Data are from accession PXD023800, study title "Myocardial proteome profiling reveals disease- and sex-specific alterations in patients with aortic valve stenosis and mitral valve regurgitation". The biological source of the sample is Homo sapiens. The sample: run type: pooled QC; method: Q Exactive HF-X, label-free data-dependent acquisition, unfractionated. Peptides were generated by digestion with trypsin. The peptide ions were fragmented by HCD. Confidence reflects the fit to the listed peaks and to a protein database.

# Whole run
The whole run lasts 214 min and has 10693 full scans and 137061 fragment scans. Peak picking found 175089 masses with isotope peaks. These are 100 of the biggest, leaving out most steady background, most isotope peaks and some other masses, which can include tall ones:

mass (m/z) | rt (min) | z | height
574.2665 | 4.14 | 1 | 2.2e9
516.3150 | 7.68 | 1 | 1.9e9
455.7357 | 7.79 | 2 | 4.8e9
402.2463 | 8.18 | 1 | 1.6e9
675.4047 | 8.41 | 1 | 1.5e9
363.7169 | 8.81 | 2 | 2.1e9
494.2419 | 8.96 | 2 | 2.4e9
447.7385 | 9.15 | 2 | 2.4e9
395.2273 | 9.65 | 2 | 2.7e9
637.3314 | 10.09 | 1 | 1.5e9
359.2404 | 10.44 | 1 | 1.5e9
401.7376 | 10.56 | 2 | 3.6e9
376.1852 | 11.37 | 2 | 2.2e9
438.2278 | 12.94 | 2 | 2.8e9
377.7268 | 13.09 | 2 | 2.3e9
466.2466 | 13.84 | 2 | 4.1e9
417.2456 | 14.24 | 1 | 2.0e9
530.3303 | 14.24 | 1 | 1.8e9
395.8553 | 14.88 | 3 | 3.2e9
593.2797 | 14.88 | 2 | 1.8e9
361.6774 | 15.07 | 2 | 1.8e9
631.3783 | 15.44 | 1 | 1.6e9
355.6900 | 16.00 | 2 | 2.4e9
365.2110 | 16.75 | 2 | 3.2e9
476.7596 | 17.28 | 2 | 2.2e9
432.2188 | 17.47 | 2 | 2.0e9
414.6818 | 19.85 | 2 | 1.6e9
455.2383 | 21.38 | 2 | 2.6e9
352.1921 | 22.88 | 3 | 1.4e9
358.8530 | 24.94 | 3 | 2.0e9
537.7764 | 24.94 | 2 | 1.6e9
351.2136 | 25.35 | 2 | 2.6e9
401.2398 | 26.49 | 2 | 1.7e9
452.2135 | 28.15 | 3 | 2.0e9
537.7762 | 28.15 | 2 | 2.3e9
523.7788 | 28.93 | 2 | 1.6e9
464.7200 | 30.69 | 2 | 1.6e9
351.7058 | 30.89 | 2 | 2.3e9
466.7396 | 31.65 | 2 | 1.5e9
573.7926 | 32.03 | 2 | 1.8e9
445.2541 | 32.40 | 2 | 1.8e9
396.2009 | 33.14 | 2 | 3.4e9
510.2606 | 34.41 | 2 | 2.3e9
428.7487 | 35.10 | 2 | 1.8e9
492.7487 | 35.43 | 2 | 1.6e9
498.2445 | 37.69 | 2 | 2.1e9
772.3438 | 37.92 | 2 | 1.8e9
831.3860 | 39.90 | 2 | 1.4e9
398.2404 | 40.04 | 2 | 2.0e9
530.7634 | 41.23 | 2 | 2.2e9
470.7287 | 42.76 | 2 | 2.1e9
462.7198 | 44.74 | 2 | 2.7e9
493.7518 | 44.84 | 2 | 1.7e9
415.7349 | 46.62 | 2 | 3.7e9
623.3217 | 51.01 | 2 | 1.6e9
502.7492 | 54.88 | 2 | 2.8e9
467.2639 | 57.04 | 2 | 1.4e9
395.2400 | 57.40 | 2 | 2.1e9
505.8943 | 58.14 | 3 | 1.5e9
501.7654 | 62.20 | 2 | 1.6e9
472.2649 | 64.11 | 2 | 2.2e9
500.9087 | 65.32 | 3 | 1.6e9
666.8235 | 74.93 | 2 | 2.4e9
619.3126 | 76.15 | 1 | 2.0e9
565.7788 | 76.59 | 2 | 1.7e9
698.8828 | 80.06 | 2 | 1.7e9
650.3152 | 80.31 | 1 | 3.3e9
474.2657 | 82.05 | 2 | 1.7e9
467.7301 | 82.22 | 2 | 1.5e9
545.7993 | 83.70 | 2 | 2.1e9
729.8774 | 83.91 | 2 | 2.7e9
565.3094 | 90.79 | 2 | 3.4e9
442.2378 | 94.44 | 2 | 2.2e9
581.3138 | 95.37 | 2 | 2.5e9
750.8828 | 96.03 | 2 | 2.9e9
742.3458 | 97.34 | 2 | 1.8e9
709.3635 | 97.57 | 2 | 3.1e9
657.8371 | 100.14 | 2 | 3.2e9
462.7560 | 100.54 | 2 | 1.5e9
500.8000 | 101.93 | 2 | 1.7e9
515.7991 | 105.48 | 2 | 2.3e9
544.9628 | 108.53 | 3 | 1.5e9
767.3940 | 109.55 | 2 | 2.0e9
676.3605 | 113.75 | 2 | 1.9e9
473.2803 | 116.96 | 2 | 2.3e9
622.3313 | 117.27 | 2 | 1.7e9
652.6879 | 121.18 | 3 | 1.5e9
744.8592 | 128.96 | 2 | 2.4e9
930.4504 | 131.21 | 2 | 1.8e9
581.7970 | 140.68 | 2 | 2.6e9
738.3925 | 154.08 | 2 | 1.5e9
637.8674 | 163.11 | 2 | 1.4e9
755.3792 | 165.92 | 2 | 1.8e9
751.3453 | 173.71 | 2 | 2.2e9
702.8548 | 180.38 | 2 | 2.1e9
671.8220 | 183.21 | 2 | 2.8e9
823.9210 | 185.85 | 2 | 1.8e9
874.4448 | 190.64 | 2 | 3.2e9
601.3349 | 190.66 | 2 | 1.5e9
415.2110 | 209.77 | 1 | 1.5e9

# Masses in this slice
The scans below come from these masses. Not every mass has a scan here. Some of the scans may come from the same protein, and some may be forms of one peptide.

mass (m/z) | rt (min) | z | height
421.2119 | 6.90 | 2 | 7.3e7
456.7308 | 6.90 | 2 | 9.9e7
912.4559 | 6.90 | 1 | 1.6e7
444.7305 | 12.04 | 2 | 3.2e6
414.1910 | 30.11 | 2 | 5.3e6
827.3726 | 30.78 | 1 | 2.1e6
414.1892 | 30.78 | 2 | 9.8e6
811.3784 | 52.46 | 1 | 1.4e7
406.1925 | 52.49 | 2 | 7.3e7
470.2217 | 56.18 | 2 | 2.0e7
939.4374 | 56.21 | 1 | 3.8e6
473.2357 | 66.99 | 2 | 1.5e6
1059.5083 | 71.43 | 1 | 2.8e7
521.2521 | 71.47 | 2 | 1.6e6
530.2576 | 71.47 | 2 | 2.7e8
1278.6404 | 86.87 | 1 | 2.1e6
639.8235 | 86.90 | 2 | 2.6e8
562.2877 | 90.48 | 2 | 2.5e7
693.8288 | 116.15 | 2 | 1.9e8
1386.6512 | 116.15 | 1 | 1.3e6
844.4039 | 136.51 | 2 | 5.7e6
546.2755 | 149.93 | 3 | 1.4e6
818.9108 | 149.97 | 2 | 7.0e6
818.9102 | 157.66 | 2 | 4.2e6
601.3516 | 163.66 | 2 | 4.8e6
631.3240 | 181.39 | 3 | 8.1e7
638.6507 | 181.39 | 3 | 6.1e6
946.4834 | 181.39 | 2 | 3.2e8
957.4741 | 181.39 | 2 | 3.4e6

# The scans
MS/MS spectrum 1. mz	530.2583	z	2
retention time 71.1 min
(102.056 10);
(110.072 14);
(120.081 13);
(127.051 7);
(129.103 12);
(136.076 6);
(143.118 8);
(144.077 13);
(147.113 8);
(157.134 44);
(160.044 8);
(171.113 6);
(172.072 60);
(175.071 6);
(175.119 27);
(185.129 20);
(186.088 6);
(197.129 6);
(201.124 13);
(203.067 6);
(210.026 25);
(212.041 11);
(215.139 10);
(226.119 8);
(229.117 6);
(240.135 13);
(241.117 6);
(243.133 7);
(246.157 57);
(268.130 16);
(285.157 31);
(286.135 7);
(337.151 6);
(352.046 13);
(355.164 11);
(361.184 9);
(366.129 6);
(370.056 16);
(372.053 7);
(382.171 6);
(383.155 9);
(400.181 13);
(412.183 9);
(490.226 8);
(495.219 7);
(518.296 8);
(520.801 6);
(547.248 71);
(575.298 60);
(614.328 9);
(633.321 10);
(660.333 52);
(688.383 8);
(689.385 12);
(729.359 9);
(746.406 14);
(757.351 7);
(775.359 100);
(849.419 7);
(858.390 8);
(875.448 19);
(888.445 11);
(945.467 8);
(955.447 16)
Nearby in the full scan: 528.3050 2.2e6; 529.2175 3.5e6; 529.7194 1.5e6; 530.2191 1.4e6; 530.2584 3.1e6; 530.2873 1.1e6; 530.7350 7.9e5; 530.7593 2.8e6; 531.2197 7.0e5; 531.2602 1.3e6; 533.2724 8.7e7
Best match: NGLDLGEDAR (confidence 99%)
Annotation: [(102.056, "E immonium"), (143.118, "GL-CO internal"), (144.077, "a2+"), (171.113, "GL internal"), (172.072, "b2+"), (175.119, "y1+"), (201.124, "LD-CO internal"), (229.117, "LD internal"), (246.157, "y2+"), (268.130, "b3-NH3+"), (285.157, "b3+"), (361.184, "y3+"), (382.171, "b4-H2O+"), (383.155, "b4-NH3+"), (400.181, "b4+"), (490.226, "y4+"), (547.248, "y5+"), (660.333, "y6+"), (757.351, "y7-H2O+"), (775.359, "y7+"), (888.445, "y8+"), (945.467, "y9+")]
Apparently also in the isolation window: ALELDGQSVK, 2+, precursor 530.29. Ions: y1+ 147.113, b2+ 185.129, y5+ 518.296, y6+ 633.321, y7+ 746.406, y8+ 875.448

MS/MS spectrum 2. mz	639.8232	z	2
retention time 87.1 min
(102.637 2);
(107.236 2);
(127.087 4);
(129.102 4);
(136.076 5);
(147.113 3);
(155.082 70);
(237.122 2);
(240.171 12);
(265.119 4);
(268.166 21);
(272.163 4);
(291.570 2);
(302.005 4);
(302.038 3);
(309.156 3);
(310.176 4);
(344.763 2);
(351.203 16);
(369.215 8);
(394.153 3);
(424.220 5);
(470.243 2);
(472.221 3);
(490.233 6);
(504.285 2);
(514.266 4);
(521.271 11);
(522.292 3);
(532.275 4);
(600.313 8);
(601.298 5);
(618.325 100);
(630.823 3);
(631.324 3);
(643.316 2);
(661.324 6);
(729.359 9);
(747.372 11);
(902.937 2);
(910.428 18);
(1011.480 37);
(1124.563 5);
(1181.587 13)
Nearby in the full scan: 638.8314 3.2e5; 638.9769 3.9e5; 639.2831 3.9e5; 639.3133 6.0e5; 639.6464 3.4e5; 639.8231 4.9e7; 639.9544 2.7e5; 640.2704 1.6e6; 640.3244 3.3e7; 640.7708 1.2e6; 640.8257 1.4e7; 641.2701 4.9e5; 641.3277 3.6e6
Best match: PGITYEPPNYK (confidence 99%)
Annotation: [(127.087, "a2+"), (129.102, "y1-H2O+"), (136.076, "Y immonium"), (147.113, "y1+"), (155.082, "b2+"), (237.122, "TY-CO internal"), (240.171, "a3+"), (265.119, "TY internal"), (268.166, "b3+"), (272.163, "GIT internal"), (309.156, "PPN internal"), (310.176, "y2+"), (351.203, "b4-H2O+"), (369.215, "b4+"), (424.220, "y3+"), (472.221, "PPNY internal"), (504.285, "a5+"), (514.266, "b5-H2O+"), (521.271, "y4+"), (532.275, "b5+"), (601.298, "y5-NH3+"), (618.325, "y5+"), (630.823, "parent-H2O++"), (631.324, "parent-H2O++ isotope"), (643.316, "b6-H2O+"), (661.324, "b6+"), (729.359, "y6-H2O+"), (747.372, "y6+"), (910.428, "y7+"), (1011.480, "y8+"), (1124.563, "y9+"), (1181.587, "y10+")]

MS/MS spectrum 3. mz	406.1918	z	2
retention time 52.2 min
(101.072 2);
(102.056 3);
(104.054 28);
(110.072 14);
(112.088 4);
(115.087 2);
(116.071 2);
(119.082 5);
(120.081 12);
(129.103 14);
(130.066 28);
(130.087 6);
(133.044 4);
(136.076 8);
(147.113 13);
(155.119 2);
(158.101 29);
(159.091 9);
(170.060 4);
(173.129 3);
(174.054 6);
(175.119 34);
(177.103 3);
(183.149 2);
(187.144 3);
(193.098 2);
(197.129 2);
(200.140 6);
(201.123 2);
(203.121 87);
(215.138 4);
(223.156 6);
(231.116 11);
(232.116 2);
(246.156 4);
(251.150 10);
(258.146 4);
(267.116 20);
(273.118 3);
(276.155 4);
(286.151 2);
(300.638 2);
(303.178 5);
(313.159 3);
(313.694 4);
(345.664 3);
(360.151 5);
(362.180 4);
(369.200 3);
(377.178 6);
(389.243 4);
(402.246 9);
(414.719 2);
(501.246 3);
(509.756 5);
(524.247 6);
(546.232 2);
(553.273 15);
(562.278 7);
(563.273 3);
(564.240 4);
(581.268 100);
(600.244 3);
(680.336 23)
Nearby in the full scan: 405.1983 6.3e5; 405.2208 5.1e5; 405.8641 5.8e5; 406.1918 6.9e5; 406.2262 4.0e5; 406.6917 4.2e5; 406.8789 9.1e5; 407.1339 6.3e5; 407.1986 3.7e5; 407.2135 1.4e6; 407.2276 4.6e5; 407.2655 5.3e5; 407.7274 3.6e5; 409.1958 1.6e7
Best match: MVGFSDR (confidence 99%)
Annotation: [(104.054, "M immonium"), (112.088, "R-NH3 immonium"), (120.081, "F immonium"), (175.119, "y1+"), (203.121, "a2+"), (231.116, "b2+"), (273.118, "y2-NH3+"), (360.151, "y3-NH3+"), (377.178, "y3+"), (524.247, "y4+"), (564.240, "y5-NH3+"), (581.268, "y5+"), (680.336, "y6+")]

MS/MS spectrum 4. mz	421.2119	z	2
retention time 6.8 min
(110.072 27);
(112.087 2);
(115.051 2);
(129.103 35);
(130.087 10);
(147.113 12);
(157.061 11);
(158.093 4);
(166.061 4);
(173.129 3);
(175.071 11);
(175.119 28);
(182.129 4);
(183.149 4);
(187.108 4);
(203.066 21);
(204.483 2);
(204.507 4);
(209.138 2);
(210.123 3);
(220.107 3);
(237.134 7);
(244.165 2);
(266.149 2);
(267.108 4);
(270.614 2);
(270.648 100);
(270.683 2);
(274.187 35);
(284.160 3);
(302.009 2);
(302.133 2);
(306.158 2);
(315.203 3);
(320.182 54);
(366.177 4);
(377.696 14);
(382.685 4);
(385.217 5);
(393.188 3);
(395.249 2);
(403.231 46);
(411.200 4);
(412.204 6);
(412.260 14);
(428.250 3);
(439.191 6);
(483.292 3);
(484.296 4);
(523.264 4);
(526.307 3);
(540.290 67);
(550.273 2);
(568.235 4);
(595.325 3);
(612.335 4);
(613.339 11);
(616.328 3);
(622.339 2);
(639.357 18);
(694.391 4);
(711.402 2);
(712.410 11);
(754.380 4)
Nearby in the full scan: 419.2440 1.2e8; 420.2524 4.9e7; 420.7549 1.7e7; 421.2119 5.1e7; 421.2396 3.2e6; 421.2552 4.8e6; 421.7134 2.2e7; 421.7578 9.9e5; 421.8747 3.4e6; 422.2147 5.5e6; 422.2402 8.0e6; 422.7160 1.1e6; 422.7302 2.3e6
Best match: SDVHEVR (confidence 99%)
Annotation: [(110.072, "H immonium"), (112.087, "R-NH3 immonium"), (158.093, "y1-NH3+"), (175.071, "a2+"), (175.119, "y1+"), (203.066, "b2+"), (209.138, "VH-CO internal"), (237.134, "VH internal"), (267.108, "HE internal"), (270.648, "y4++"), (274.187, "y2+"), (302.133, "b3+"), (320.182, "y5++"), (366.177, "VHE internal"), (377.696, "y6++"), (385.217, "y3-H2O+"), (403.231, "y3+"), (411.200, "a4+"), (412.204, "parent-H2O++"), (439.191, "b4+"), (523.264, "y4-NH3+"), (540.290, "y4+"), (568.235, "b5+"), (639.357, "y5+"), (754.380, "y6+")]

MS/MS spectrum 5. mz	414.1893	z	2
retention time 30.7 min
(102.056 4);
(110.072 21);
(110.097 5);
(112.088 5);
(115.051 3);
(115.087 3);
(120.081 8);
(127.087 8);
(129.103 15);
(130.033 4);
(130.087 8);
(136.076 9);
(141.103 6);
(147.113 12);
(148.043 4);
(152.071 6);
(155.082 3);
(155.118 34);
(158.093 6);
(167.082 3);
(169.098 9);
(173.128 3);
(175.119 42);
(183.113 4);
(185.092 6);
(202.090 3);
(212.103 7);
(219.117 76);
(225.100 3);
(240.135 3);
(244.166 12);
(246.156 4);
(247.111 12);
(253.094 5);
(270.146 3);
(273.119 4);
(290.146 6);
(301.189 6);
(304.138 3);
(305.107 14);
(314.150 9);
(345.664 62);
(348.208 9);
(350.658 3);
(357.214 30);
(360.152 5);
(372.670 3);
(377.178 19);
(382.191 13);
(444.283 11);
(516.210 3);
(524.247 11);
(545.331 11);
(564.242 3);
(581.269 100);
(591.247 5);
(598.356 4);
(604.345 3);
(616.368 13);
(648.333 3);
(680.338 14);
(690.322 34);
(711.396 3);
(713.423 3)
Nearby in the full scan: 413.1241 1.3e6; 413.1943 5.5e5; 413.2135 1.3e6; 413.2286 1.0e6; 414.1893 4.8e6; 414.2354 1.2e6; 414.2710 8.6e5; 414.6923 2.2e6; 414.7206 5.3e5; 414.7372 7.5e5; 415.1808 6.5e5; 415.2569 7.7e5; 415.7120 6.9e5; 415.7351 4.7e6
Compared with scan 3, this peptide measures about 16.00 Da heavier. The peaks in common include scan 3's y1+, y3+, y4+, y5+ and y6+. Shifted by that mass: that scan's b2+ to 247.111.
Best match: M[Oxidation]VGFSDR (confidence 99%)
Annotation: [(112.088, "R-NH3 immonium"), (120.081, "F immonium"), (158.093, "y1-NH3+"), (175.119, "y1+"), (183.113, "b2-CH4SO+"), (219.117, "a2+"), (240.135, "b3-CH4SO+"), (247.111, "b2+"), (273.119, "y2-NH3+"), (290.146, "y2+"), (360.152, "y3-NH3+"), (377.178, "y3+"), (382.191, "parent-CH4SO++"), (524.247, "y4+"), (564.242, "y5-NH3+"), (581.269, "y5+"), (680.338, "y6+")]

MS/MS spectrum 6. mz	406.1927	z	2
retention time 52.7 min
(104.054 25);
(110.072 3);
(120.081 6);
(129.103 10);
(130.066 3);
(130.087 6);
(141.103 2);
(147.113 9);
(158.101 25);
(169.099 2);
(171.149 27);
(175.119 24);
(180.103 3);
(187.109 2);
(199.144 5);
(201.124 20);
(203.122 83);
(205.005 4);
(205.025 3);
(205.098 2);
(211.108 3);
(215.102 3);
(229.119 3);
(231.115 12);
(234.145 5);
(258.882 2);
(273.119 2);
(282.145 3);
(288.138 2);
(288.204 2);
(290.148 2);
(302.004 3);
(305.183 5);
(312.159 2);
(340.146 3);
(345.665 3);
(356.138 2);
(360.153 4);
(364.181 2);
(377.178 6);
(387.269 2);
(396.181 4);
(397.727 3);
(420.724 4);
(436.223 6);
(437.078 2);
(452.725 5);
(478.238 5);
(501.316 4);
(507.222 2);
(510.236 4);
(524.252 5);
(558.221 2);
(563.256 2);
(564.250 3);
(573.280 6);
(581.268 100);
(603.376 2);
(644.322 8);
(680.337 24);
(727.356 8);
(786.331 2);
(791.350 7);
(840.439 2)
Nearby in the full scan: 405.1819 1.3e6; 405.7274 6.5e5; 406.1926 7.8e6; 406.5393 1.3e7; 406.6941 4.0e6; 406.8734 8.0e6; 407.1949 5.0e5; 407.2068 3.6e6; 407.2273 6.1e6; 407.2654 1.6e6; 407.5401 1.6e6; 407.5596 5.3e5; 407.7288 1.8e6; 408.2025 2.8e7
The same precursor as scan 3. The peaks in common include that scan's b2+, y1+, y3+, y4+, y5+ and y6+.
Best match: MVGFSDR (confidence 99%)
Annotation: [(104.054, "M immonium"), (120.081, "F immonium"), (175.119, "y1+"), (203.122, "a2+"), (205.098, "GF internal"), (231.115, "b2+"), (273.119, "y2-NH3+"), (288.138, "b3+"), (290.148, "y2+"), (360.153, "y3-NH3+"), (377.178, "y3+"), (507.222, "y4-NH3+"), (524.252, "y4+"), (563.256, "y5-H2O+"), (581.268, "y5+"), (680.337, "y6+")]

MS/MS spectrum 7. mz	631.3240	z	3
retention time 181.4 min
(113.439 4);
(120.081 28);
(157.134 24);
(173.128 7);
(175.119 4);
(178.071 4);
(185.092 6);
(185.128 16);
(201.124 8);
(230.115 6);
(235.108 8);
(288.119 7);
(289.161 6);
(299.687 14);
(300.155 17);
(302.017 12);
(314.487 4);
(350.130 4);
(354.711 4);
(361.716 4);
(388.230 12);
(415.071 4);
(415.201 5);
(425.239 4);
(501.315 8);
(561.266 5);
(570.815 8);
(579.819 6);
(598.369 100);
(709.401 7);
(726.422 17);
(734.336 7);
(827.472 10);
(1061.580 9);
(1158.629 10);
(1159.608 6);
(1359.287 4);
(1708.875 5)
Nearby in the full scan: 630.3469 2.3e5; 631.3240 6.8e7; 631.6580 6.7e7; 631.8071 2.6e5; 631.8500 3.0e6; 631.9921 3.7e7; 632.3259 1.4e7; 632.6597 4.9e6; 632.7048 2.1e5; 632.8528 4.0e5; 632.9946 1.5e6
Best match: ALDFSEAPSFTQPLVNR (confidence 99%)
Annotation: [(120.081, "F immonium"), (157.134, "a2+"), (175.119, "y1+"), (185.092, "PS internal"), (185.128, "b2+"), (230.115, "TQ internal"), (235.108, "FS internal"), (288.119, "SEA internal"), (289.161, "y2+"), (299.687, "y5++"), (300.155, "b3+"), (388.230, "y3+"), (501.315, "y4+"), (561.266, "PSFTQ internal"), (570.815, "y10-H2O++"), (579.819, "y10++"), (598.369, "y5+"), (709.401, "y6-NH3+"), (726.422, "y6+"), (734.336, "b7+"), (827.472, "y7+"), (1061.580, "y9+"), (1158.629, "y10+")]

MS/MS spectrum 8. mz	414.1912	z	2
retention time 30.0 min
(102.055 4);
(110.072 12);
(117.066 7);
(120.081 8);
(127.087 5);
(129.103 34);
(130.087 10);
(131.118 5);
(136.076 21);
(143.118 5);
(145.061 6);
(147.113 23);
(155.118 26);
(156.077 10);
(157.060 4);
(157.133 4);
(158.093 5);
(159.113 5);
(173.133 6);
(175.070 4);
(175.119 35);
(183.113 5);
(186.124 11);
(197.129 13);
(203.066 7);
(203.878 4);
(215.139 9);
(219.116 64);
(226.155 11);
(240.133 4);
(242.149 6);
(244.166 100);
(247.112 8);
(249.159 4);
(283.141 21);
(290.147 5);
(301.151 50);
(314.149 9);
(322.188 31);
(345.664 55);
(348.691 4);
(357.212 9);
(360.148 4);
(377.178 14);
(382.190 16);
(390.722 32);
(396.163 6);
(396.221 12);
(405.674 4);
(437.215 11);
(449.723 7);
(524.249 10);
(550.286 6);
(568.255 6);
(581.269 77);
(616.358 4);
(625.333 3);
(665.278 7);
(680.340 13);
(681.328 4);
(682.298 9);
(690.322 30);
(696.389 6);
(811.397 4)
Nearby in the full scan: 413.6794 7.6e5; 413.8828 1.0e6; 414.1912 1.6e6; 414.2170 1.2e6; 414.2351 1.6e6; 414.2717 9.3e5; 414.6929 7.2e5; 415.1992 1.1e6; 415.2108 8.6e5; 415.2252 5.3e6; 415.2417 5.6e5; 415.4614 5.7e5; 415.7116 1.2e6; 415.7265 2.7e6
Same precursor as scan 5. Shared peaks include scan 5's b2+, y1+, y2+, y3+, y4+, y5+ and y6+.
Best match: M[Oxidation]VGFSDR (confidence 99%)
Annotation: [(120.081, "F immonium"), (158.093, "y1-NH3+"), (175.119, "y1+"), (183.113, "b2-CH4SO+"), (219.116, "a2+"), (240.133, "b3-CH4SO+"), (247.112, "b2+"), (290.147, "y2+"), (360.148, "y3-NH3+"), (377.178, "y3+"), (382.190, "parent-CH4SO++"), (405.674, "parent-NH3++"), (524.249, "y4+"), (581.269, "y5+"), (680.340, "y6+")]

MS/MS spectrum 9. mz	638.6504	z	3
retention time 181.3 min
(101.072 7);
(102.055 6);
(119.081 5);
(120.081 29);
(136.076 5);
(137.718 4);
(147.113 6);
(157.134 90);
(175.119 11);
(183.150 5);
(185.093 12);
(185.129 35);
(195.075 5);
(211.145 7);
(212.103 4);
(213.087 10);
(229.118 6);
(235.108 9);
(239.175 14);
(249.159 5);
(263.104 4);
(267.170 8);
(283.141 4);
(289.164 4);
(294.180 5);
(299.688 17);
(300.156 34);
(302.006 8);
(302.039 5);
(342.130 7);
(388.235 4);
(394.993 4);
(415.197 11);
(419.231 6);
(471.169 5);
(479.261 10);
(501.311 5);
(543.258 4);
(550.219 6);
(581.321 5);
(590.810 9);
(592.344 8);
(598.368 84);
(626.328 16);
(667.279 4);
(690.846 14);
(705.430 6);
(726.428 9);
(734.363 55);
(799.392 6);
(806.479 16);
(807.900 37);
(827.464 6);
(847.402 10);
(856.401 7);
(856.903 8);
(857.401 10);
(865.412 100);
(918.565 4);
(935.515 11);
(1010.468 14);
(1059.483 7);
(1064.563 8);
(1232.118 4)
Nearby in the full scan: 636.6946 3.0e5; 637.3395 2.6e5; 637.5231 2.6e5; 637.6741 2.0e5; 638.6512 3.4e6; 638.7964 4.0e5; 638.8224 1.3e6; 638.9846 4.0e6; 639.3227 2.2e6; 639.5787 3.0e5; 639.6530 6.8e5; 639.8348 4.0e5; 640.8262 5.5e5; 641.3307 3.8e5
Best match: no reliable match

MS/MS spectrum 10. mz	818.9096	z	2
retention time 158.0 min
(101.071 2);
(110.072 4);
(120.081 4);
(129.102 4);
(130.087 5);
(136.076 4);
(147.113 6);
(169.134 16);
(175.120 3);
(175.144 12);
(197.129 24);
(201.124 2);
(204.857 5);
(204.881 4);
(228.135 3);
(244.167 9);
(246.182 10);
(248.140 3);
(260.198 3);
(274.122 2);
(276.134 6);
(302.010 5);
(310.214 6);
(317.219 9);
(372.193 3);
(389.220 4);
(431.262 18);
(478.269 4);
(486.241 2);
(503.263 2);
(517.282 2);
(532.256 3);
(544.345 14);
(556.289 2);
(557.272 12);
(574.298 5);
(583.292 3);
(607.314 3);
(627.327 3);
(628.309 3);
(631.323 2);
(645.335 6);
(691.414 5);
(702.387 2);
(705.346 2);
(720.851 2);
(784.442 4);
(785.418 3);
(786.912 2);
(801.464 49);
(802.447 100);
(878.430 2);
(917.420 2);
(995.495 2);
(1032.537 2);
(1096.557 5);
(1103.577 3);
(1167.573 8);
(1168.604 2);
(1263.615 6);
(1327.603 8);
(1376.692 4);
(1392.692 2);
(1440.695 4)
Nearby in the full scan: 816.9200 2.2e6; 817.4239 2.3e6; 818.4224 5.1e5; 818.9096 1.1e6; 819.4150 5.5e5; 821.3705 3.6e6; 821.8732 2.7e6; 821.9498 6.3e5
Best match: PVIC[Carbamidomethyl]ATQM[Oxidation]LESMIK (confidence 99%)
Annotation: [(101.071, "Q immonium"), (129.102, "y1-H2O+"), (130.087, "y1-NH3+"), (147.113, "y1+"), (169.134, "a2+"), (197.129, "b2+"), (260.198, "y2+"), (310.214, "b3+"), (478.269, "y4+"), (607.314, "y5+"), (702.387, "y6-H2O+"), (720.851, "y12++"), (786.912, "parent-CH4SO++"), (917.420, "b8+"), (995.495, "y8+"), (1032.537, "y9-CH4SO+"), (1103.577, "y10-CH4SO+"), (1167.573, "y10+"), (1263.615, "y11-CH4SO+"), (1327.603, "y11+"), (1376.692, "y12-CH4SO+"), (1440.695, "y12+")]

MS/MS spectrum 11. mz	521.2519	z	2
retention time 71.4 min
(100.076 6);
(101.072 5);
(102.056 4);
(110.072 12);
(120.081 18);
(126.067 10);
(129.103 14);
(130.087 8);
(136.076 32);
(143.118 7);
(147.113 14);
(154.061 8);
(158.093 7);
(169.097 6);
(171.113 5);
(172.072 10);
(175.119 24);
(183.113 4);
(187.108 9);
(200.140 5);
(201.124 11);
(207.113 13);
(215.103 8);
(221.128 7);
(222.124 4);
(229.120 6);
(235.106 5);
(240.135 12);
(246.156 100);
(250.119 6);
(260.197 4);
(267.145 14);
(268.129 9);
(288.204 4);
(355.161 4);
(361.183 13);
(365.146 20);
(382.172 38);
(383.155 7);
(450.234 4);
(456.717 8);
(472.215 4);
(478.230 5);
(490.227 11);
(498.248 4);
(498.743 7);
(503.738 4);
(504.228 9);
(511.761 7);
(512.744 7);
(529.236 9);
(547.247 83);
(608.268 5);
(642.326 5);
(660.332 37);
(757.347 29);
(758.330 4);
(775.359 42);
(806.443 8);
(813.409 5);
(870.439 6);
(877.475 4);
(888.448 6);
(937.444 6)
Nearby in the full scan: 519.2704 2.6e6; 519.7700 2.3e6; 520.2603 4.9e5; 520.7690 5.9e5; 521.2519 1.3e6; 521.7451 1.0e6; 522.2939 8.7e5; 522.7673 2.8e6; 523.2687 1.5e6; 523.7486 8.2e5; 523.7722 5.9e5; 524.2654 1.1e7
Best match: no peptide assigned

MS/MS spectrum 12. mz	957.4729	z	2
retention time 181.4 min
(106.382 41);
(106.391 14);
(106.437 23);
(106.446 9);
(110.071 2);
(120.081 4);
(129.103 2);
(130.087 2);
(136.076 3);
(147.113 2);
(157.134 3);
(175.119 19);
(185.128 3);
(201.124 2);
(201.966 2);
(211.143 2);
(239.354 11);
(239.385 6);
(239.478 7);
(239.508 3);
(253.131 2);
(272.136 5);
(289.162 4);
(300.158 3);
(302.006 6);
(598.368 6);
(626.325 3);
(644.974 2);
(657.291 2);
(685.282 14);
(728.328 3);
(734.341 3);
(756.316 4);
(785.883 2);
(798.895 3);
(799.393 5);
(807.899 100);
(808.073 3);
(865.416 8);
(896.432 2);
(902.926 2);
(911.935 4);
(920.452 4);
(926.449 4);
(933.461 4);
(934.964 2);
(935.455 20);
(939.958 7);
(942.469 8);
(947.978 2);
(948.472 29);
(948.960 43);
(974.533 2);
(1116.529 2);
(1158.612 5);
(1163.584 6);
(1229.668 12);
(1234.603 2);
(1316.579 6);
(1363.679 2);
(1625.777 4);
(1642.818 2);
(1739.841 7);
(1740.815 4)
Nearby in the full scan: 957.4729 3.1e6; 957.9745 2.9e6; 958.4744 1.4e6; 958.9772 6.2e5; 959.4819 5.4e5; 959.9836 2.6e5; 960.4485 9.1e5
Against scan 7, the neutral mass is about 21.98 Da heavier. The peaks in common include scan 7's b2+, b3+, y1+, y2+, y5+ and y10+. Shifted by that mass: scan 7's b7+ to 756.316.
Best match: ALDFSEAPSFTQPLVNR and a sodium ion in place of a proton (+21.982 Da), position not fixed by the fragments (confidence 90%)
Annotation: [(120.081, "F immonium"), (157.134, "a2+"), (175.119, "y1+"), (185.128, "b2+"), (211.143, "PL internal"), (272.136, "y2-NH3+"), (289.162, "y2+"), (300.158, "b3+"), (598.368, "y5+"), (657.291, "a6+"), (685.282, "b6+"), (728.328, "a7+"), (756.316, "b7+"), (798.895, "y14-H2O++"), (799.393, "y14-NH3++"), (807.899, "y14++"), (865.416, "y15++"), (948.472, "parent-H2O++"), (948.960, "parent-NH3++"), (974.533, "y8+"), (1158.612, "y10+"), (1229.668, "y11+"), (1316.579, "b12+"), (1363.679, "y12-NH3+"), (1625.777, "b15+"), (1739.841, "b16+")]

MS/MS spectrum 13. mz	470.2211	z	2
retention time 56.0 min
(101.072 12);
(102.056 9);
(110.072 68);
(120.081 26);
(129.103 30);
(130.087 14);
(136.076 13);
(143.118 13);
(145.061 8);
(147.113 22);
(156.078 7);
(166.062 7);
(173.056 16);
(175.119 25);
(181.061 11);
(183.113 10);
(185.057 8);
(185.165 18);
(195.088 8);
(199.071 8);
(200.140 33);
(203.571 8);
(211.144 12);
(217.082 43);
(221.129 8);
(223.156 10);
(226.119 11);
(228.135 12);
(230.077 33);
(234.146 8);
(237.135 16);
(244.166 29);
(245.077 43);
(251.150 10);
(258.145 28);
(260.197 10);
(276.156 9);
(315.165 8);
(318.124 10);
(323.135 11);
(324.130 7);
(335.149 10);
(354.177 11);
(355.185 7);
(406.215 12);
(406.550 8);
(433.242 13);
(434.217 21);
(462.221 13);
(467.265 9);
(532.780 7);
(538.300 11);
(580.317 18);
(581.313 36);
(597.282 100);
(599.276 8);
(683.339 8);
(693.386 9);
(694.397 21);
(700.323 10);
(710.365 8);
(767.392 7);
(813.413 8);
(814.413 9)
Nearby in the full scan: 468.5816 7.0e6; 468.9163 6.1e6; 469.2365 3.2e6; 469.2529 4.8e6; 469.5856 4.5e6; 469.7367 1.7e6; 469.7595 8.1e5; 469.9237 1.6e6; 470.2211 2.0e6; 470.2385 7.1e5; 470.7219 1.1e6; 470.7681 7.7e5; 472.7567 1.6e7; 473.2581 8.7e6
Best match: DGGIYVC[Carbamidomethyl]R (confidence 99%)
Annotation: [(136.076, "Y immonium"), (145.061, "a2+"), (173.056, "b2+"), (175.119, "y1+"), (228.135, "GGI internal"), (230.077, "b3+"), (318.124, "y2-NH3+"), (335.149, "y2+"), (433.242, "GIYV internal"), (434.217, "y3+"), (597.282, "y4+"), (710.365, "y5+"), (767.392, "y6+")]

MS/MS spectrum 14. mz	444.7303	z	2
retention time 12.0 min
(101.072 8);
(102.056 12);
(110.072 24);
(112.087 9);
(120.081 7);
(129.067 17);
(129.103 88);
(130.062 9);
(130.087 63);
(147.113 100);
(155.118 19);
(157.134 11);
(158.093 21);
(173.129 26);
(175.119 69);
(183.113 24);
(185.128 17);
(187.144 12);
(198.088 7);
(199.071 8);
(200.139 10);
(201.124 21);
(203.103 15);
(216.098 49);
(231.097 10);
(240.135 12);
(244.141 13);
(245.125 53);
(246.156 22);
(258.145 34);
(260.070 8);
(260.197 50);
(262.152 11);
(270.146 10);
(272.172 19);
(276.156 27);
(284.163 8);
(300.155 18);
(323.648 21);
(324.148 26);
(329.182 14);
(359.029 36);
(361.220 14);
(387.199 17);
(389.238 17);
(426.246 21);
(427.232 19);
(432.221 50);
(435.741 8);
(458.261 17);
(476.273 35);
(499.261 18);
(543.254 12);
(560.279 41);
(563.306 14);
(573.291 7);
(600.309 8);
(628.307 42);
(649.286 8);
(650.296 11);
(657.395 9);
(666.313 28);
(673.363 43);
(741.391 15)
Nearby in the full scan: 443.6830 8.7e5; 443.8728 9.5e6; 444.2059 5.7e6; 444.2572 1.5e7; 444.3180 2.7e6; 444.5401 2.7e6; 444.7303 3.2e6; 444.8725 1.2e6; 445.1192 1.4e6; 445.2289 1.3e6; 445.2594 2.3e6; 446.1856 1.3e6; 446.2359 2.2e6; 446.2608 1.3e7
Best match: TNLQGEAR (confidence 99%)
Annotation: [(101.072, "Q immonium"), (102.056, "E immonium"), (112.087, "R-NH3 immonium"), (158.093, "y1-NH3+"), (175.119, "y1+"), (198.088, "b2-H2O+"), (199.071, "b2-NH3+"), (216.098, "b2+"), (246.156, "y2+"), (329.182, "b3+"), (432.221, "y4+"), (543.254, "y5-NH3+"), (560.279, "y5+"), (673.363, "y6+")]

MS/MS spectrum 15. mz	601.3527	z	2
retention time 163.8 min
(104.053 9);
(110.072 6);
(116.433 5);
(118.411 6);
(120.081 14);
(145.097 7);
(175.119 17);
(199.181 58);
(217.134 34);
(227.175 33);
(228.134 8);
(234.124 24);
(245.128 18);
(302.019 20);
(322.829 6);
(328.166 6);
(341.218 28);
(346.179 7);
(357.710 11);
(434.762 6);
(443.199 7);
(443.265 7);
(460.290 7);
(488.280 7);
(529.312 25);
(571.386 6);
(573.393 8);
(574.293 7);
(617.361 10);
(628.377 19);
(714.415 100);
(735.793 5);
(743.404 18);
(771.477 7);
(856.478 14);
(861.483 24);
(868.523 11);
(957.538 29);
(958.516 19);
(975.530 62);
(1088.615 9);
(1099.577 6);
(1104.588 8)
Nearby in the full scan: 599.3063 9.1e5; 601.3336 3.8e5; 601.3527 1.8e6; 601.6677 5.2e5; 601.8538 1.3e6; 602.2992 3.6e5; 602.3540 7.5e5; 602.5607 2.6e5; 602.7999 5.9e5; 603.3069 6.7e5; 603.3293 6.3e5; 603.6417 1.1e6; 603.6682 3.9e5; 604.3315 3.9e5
Best match: LLNFPTIVER (confidence 99%)
Annotation: [(120.081, "F immonium"), (175.119, "y1+"), (199.181, "a2+"), (217.134, "FP-CO internal"), (227.175, "b2+"), (228.134, "LN internal"), (245.128, "FP internal"), (328.166, "FPT-H2O internal"), (341.218, "b3+"), (346.179, "FPT internal"), (357.710, "y6++"), (617.361, "y5+"), (714.415, "y6+"), (861.483, "y7+"), (975.530, "y8+"), (1088.615, "y9+")]

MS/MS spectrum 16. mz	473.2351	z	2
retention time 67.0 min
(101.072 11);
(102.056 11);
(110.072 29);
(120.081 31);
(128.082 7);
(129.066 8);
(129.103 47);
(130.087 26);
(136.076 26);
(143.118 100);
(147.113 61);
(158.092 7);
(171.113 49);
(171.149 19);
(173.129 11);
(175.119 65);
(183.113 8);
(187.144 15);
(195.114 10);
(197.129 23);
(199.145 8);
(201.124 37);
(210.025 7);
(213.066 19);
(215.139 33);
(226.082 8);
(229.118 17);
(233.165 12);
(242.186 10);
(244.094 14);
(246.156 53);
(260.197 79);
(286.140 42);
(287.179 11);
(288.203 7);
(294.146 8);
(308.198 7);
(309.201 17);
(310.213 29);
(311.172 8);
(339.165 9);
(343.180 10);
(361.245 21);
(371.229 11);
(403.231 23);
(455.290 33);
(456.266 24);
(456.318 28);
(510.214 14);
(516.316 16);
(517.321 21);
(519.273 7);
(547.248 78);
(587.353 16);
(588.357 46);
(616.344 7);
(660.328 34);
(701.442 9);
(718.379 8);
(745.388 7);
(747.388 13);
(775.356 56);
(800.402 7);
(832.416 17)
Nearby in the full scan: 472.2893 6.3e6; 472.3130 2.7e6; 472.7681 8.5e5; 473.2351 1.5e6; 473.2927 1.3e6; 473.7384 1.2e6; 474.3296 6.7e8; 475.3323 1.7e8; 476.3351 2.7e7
Relative to scan 1, the neutral mass is about 114.05 Da lighter. Recurring here: scan 1's y1+, y2+, y5+, y6+ and y7+. Moved by the same mass: that scan's b3+ to 171.113 (b2+ here), b4+ to 286.140 (b3+ here).
Best match: GLDLGEDAR (confidence 99%)
Annotation: [(102.056, "E immonium"), (143.118, "a2+"), (158.092, "y1-NH3+"), (171.113, "b2+"), (175.119, "y1+"), (246.156, "y2+"), (286.140, "b3+"), (547.248, "y5+"), (660.328, "y6+"), (775.356, "y7+")]

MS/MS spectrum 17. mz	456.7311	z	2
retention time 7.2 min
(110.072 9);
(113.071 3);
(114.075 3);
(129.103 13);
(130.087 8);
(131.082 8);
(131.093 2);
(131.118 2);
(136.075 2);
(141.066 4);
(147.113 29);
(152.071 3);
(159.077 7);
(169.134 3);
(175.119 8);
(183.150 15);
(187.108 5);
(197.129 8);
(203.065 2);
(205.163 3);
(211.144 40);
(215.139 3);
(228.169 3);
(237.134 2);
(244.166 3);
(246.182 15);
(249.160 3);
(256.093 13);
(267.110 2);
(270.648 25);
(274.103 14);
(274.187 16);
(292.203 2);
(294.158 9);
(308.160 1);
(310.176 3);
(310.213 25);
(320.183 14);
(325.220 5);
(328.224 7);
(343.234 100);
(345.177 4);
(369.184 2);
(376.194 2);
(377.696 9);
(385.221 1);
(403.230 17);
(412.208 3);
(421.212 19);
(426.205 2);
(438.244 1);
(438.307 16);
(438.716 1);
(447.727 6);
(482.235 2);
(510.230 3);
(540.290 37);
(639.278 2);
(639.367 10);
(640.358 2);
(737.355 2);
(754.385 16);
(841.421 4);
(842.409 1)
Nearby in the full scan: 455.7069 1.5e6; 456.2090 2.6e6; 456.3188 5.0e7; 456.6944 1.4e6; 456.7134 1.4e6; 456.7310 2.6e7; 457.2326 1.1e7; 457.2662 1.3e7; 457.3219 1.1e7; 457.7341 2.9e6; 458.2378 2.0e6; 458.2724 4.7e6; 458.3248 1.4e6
Compared with scan 4, this peptide measures about 71.04 Da heavier. The two peak together, so the shorter may have broken off the longer in the ion source. Shared peaks include scan 4's y1+, y2+, y3+, y4+, y4++, y5++, y6+ and y6++. Moved by the same mass: scan 4's b2+ to 274.103 (b3+ here), b4+ to 510.230 (b5+ here), b5+ to 639.278 (b6+ here).
Best match: ASDVHEVR (confidence 99%)
Annotation: [(110.072, "H immonium"), (131.082, "a2+"), (141.066, "b2-H2O+"), (159.077, "b2+"), (175.119, "y1+"), (203.065, "SD internal"), (237.134, "VH internal"), (256.093, "b3-H2O+"), (267.110, "HE internal"), (270.648, "y4++"), (274.103, "b3+"), (274.187, "y2+"), (320.183, "y5++"), (369.184, "y6-NH3++"), (377.696, "y6++"), (385.221, "y3-H2O+"), (403.230, "y3+"), (412.208, "y7-H2O++"), (421.212, "y7++"), (447.727, "parent-H2O++"), (482.235, "a5+"), (510.230, "b5+"), (540.290, "y4+"), (639.278, "b6+"), (737.355, "y6-NH3+"), (754.385, "y6+"), (841.421, "y7+")]

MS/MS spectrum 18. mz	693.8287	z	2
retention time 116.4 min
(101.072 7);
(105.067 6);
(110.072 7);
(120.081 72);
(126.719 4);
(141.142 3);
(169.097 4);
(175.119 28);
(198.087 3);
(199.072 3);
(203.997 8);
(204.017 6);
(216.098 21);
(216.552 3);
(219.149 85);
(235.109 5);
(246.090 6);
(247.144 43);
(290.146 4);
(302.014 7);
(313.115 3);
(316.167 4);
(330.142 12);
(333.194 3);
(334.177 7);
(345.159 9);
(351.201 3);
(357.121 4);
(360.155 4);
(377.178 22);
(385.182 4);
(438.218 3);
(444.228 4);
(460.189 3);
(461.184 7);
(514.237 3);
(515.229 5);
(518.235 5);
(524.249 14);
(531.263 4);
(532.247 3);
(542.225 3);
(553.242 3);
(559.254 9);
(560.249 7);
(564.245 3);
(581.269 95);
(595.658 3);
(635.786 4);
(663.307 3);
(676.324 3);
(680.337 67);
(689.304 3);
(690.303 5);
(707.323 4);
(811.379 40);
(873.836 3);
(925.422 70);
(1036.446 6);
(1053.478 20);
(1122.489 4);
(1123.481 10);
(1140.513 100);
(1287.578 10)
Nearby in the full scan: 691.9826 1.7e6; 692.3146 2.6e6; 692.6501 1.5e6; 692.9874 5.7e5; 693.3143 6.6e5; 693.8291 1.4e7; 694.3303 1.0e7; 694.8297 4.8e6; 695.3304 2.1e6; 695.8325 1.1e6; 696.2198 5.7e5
Relative to scan 6, the neutral mass is about 575.27 Da heavier. Shared peaks include scan 6's y1+, y2+, y3+, y4+, y5+ and y6+.
Best match: VFSQNMVGFSDR (confidence 99%)
Annotation: [(101.072, "Q immonium"), (120.081, "F immonium"), (175.119, "y1+"), (198.087, "SQ-H2O internal"), (216.098, "SQ internal"), (219.149, "a2+"), (235.109, "FS internal"), (246.090, "NM internal"), (247.144, "b2+"), (290.146, "y2+"), (316.167, "b3-H2O+"), (330.142, "SQN internal"), (334.177, "b3+"), (345.159, "NMV internal"), (360.155, "y3-NH3+"), (377.178, "y3+"), (444.228, "b4-H2O+"), (461.184, "SQNM internal"), (518.235, "y9-H2O++"), (524.249, "y4+"), (559.254, "b5-NH3+"), (564.245, "y5-NH3+"), (581.269, "y5+"), (635.786, "y11-NH3++"), (663.307, "y6-NH3+"), (680.337, "y6+"), (689.304, "b6-H2O+"), (707.323, "b6+"), (811.379, "y7+"), (925.422, "y8+"), (1036.446, "y9-NH3+"), (1053.478, "y9+"), (1123.481, "y10-NH3+"), (1140.513, "y10+"), (1287.578, "y11+")]

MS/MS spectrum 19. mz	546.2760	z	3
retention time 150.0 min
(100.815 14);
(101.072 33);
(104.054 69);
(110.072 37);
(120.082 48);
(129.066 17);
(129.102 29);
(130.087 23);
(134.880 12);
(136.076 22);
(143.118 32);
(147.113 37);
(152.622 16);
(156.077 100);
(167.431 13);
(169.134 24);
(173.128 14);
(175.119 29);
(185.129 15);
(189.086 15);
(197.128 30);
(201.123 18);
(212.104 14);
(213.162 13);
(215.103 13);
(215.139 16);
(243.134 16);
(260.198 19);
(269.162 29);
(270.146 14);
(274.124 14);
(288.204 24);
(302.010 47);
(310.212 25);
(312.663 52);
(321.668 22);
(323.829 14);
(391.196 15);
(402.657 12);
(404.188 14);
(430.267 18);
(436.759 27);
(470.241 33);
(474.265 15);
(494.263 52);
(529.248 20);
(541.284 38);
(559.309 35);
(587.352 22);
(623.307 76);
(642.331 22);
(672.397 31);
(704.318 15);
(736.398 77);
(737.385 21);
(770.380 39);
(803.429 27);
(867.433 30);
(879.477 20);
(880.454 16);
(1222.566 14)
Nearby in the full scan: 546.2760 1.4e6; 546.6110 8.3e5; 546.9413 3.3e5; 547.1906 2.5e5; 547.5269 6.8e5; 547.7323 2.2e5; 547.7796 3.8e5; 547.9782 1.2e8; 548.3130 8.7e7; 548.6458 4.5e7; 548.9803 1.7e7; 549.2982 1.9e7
The same neutral mass as scan 10, in a different charge state, but 8 min earlier. A modification may sit on another residue here, which would move the fragments between the two sites. Shared peaks include scan 10's b2+, b3+, y1+ and y2+.
Best match: PVIC[Carbamidomethyl]ATQMLESM[Oxidation]IK (confidence 99%)
Annotation: [(101.072, "Q immonium"), (104.054, "M immonium"), (129.102, "y1-H2O+"), (130.087, "y1-NH3+"), (147.113, "y1+"), (169.134, "a2+"), (197.128, "b2+"), (260.198, "y2+"), (310.212, "b3+"), (430.267, "y4-CH4SO+"), (470.241, "b4+"), (494.263, "y4+"), (541.284, "b5+"), (559.309, "y5-CH4SO+"), (623.307, "y5+"), (642.331, "b6+"), (672.397, "y6-CH4SO+"), (736.398, "y6+"), (770.380, "b7+"), (803.429, "y7-CH4SO+"), (867.433, "y7+")]

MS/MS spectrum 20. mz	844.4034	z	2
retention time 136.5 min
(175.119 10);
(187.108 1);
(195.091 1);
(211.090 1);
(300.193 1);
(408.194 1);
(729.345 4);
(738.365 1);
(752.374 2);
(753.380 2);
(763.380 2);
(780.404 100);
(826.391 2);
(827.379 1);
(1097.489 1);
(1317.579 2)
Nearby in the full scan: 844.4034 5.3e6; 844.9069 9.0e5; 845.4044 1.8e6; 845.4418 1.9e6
Best match: SVIAGYTAM[Oxidation]LC[Carbamidomethyl]C[Carbamidomethyl]AVR (confidence 90%)
Annotation: [(175.119, "y1+"), (187.108, "b2+"), (300.193, "b3+"), (1097.489, "y9+"), (1317.579, "y11+")]

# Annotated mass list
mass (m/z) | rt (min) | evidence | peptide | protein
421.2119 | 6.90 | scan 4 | SDVHEVR | PKM
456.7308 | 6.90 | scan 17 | ASDVHEVR | PKM
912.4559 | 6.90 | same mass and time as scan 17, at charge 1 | ASDVHEVR | PKM
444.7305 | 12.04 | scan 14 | TNLQGEAR | MYBPC3
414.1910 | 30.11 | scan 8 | M[Oxidation]VGFSDR | MYBPC3
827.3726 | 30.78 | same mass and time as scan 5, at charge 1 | M[Oxidation]VGFSDR | MYBPC3
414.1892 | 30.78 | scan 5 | M[Oxidation]VGFSDR | MYBPC3
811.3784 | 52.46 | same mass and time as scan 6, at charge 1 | MVGFSDR | MYBPC3
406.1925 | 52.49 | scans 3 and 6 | MVGFSDR | MYBPC3
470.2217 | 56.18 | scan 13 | DGGIYVC[Carbamidomethyl]R | MYBPC3
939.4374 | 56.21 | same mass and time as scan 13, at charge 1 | DGGIYVC[Carbamidomethyl]R | MYBPC3
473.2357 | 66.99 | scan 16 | GLDLGEDAR | MYBPC3
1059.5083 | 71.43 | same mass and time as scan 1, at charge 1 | NGLDLGEDAR | MYBPC3
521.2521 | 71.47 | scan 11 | not assigned | -
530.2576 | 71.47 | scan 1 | NGLDLGEDAR | MYBPC3
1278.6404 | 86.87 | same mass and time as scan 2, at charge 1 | PGITYEPPNYK | MYBPC3
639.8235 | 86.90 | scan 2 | PGITYEPPNYK | MYBPC3
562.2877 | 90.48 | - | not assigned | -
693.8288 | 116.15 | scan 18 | VFSQNMVGFSDR | MYBPC3
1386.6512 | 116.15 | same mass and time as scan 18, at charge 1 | VFSQNMVGFSDR | MYBPC3
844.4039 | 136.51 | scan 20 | SVIAGYTAM[Oxidation]LC[Carbamidomethyl]C[Carbamidomethyl]AVR | MYBPC3
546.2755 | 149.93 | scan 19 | PVIC[Carbamidomethyl]ATQMLESM[Oxidation]IK | PKM
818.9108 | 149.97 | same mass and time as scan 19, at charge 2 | PVIC[Carbamidomethyl]ATQMLESM[Oxidation]IK | PKM
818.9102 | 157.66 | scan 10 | PVIC[Carbamidomethyl]ATQM[Oxidation]LESMIK | PKM
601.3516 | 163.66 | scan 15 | LLNFPTIVER | GET3
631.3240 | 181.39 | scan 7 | ALDFSEAPSFTQPLVNR | MYBPC3
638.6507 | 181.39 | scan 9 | not assigned | -
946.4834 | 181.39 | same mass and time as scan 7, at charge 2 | ALDFSEAPSFTQPLVNR | MYBPC3
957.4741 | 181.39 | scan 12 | ALDFSEAPSFTQPLVNR, carrying a sodium ion in place of a proton (+21.982 Da) at an undetermined site | MYBPC3

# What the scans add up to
- Scans 1, 2, 3, 5, 6, 7, 8, 12, 13, 14, 16, 18 and 20: 9 peptides of Myosin-binding protein C, cardiac-type (MYBPC3, Q14896). These scans cover residues 1139-1150, 1163-1205, 1217-1226, 1247-1254 and 1256-1263 of its 1274 residues.
- Scans 4, 10, 17 and 19: 3 peptides of Pyruvate kinase PKM (PKM, P14618). These scans cover residues 248-255 and 323-336 of its 531 residues.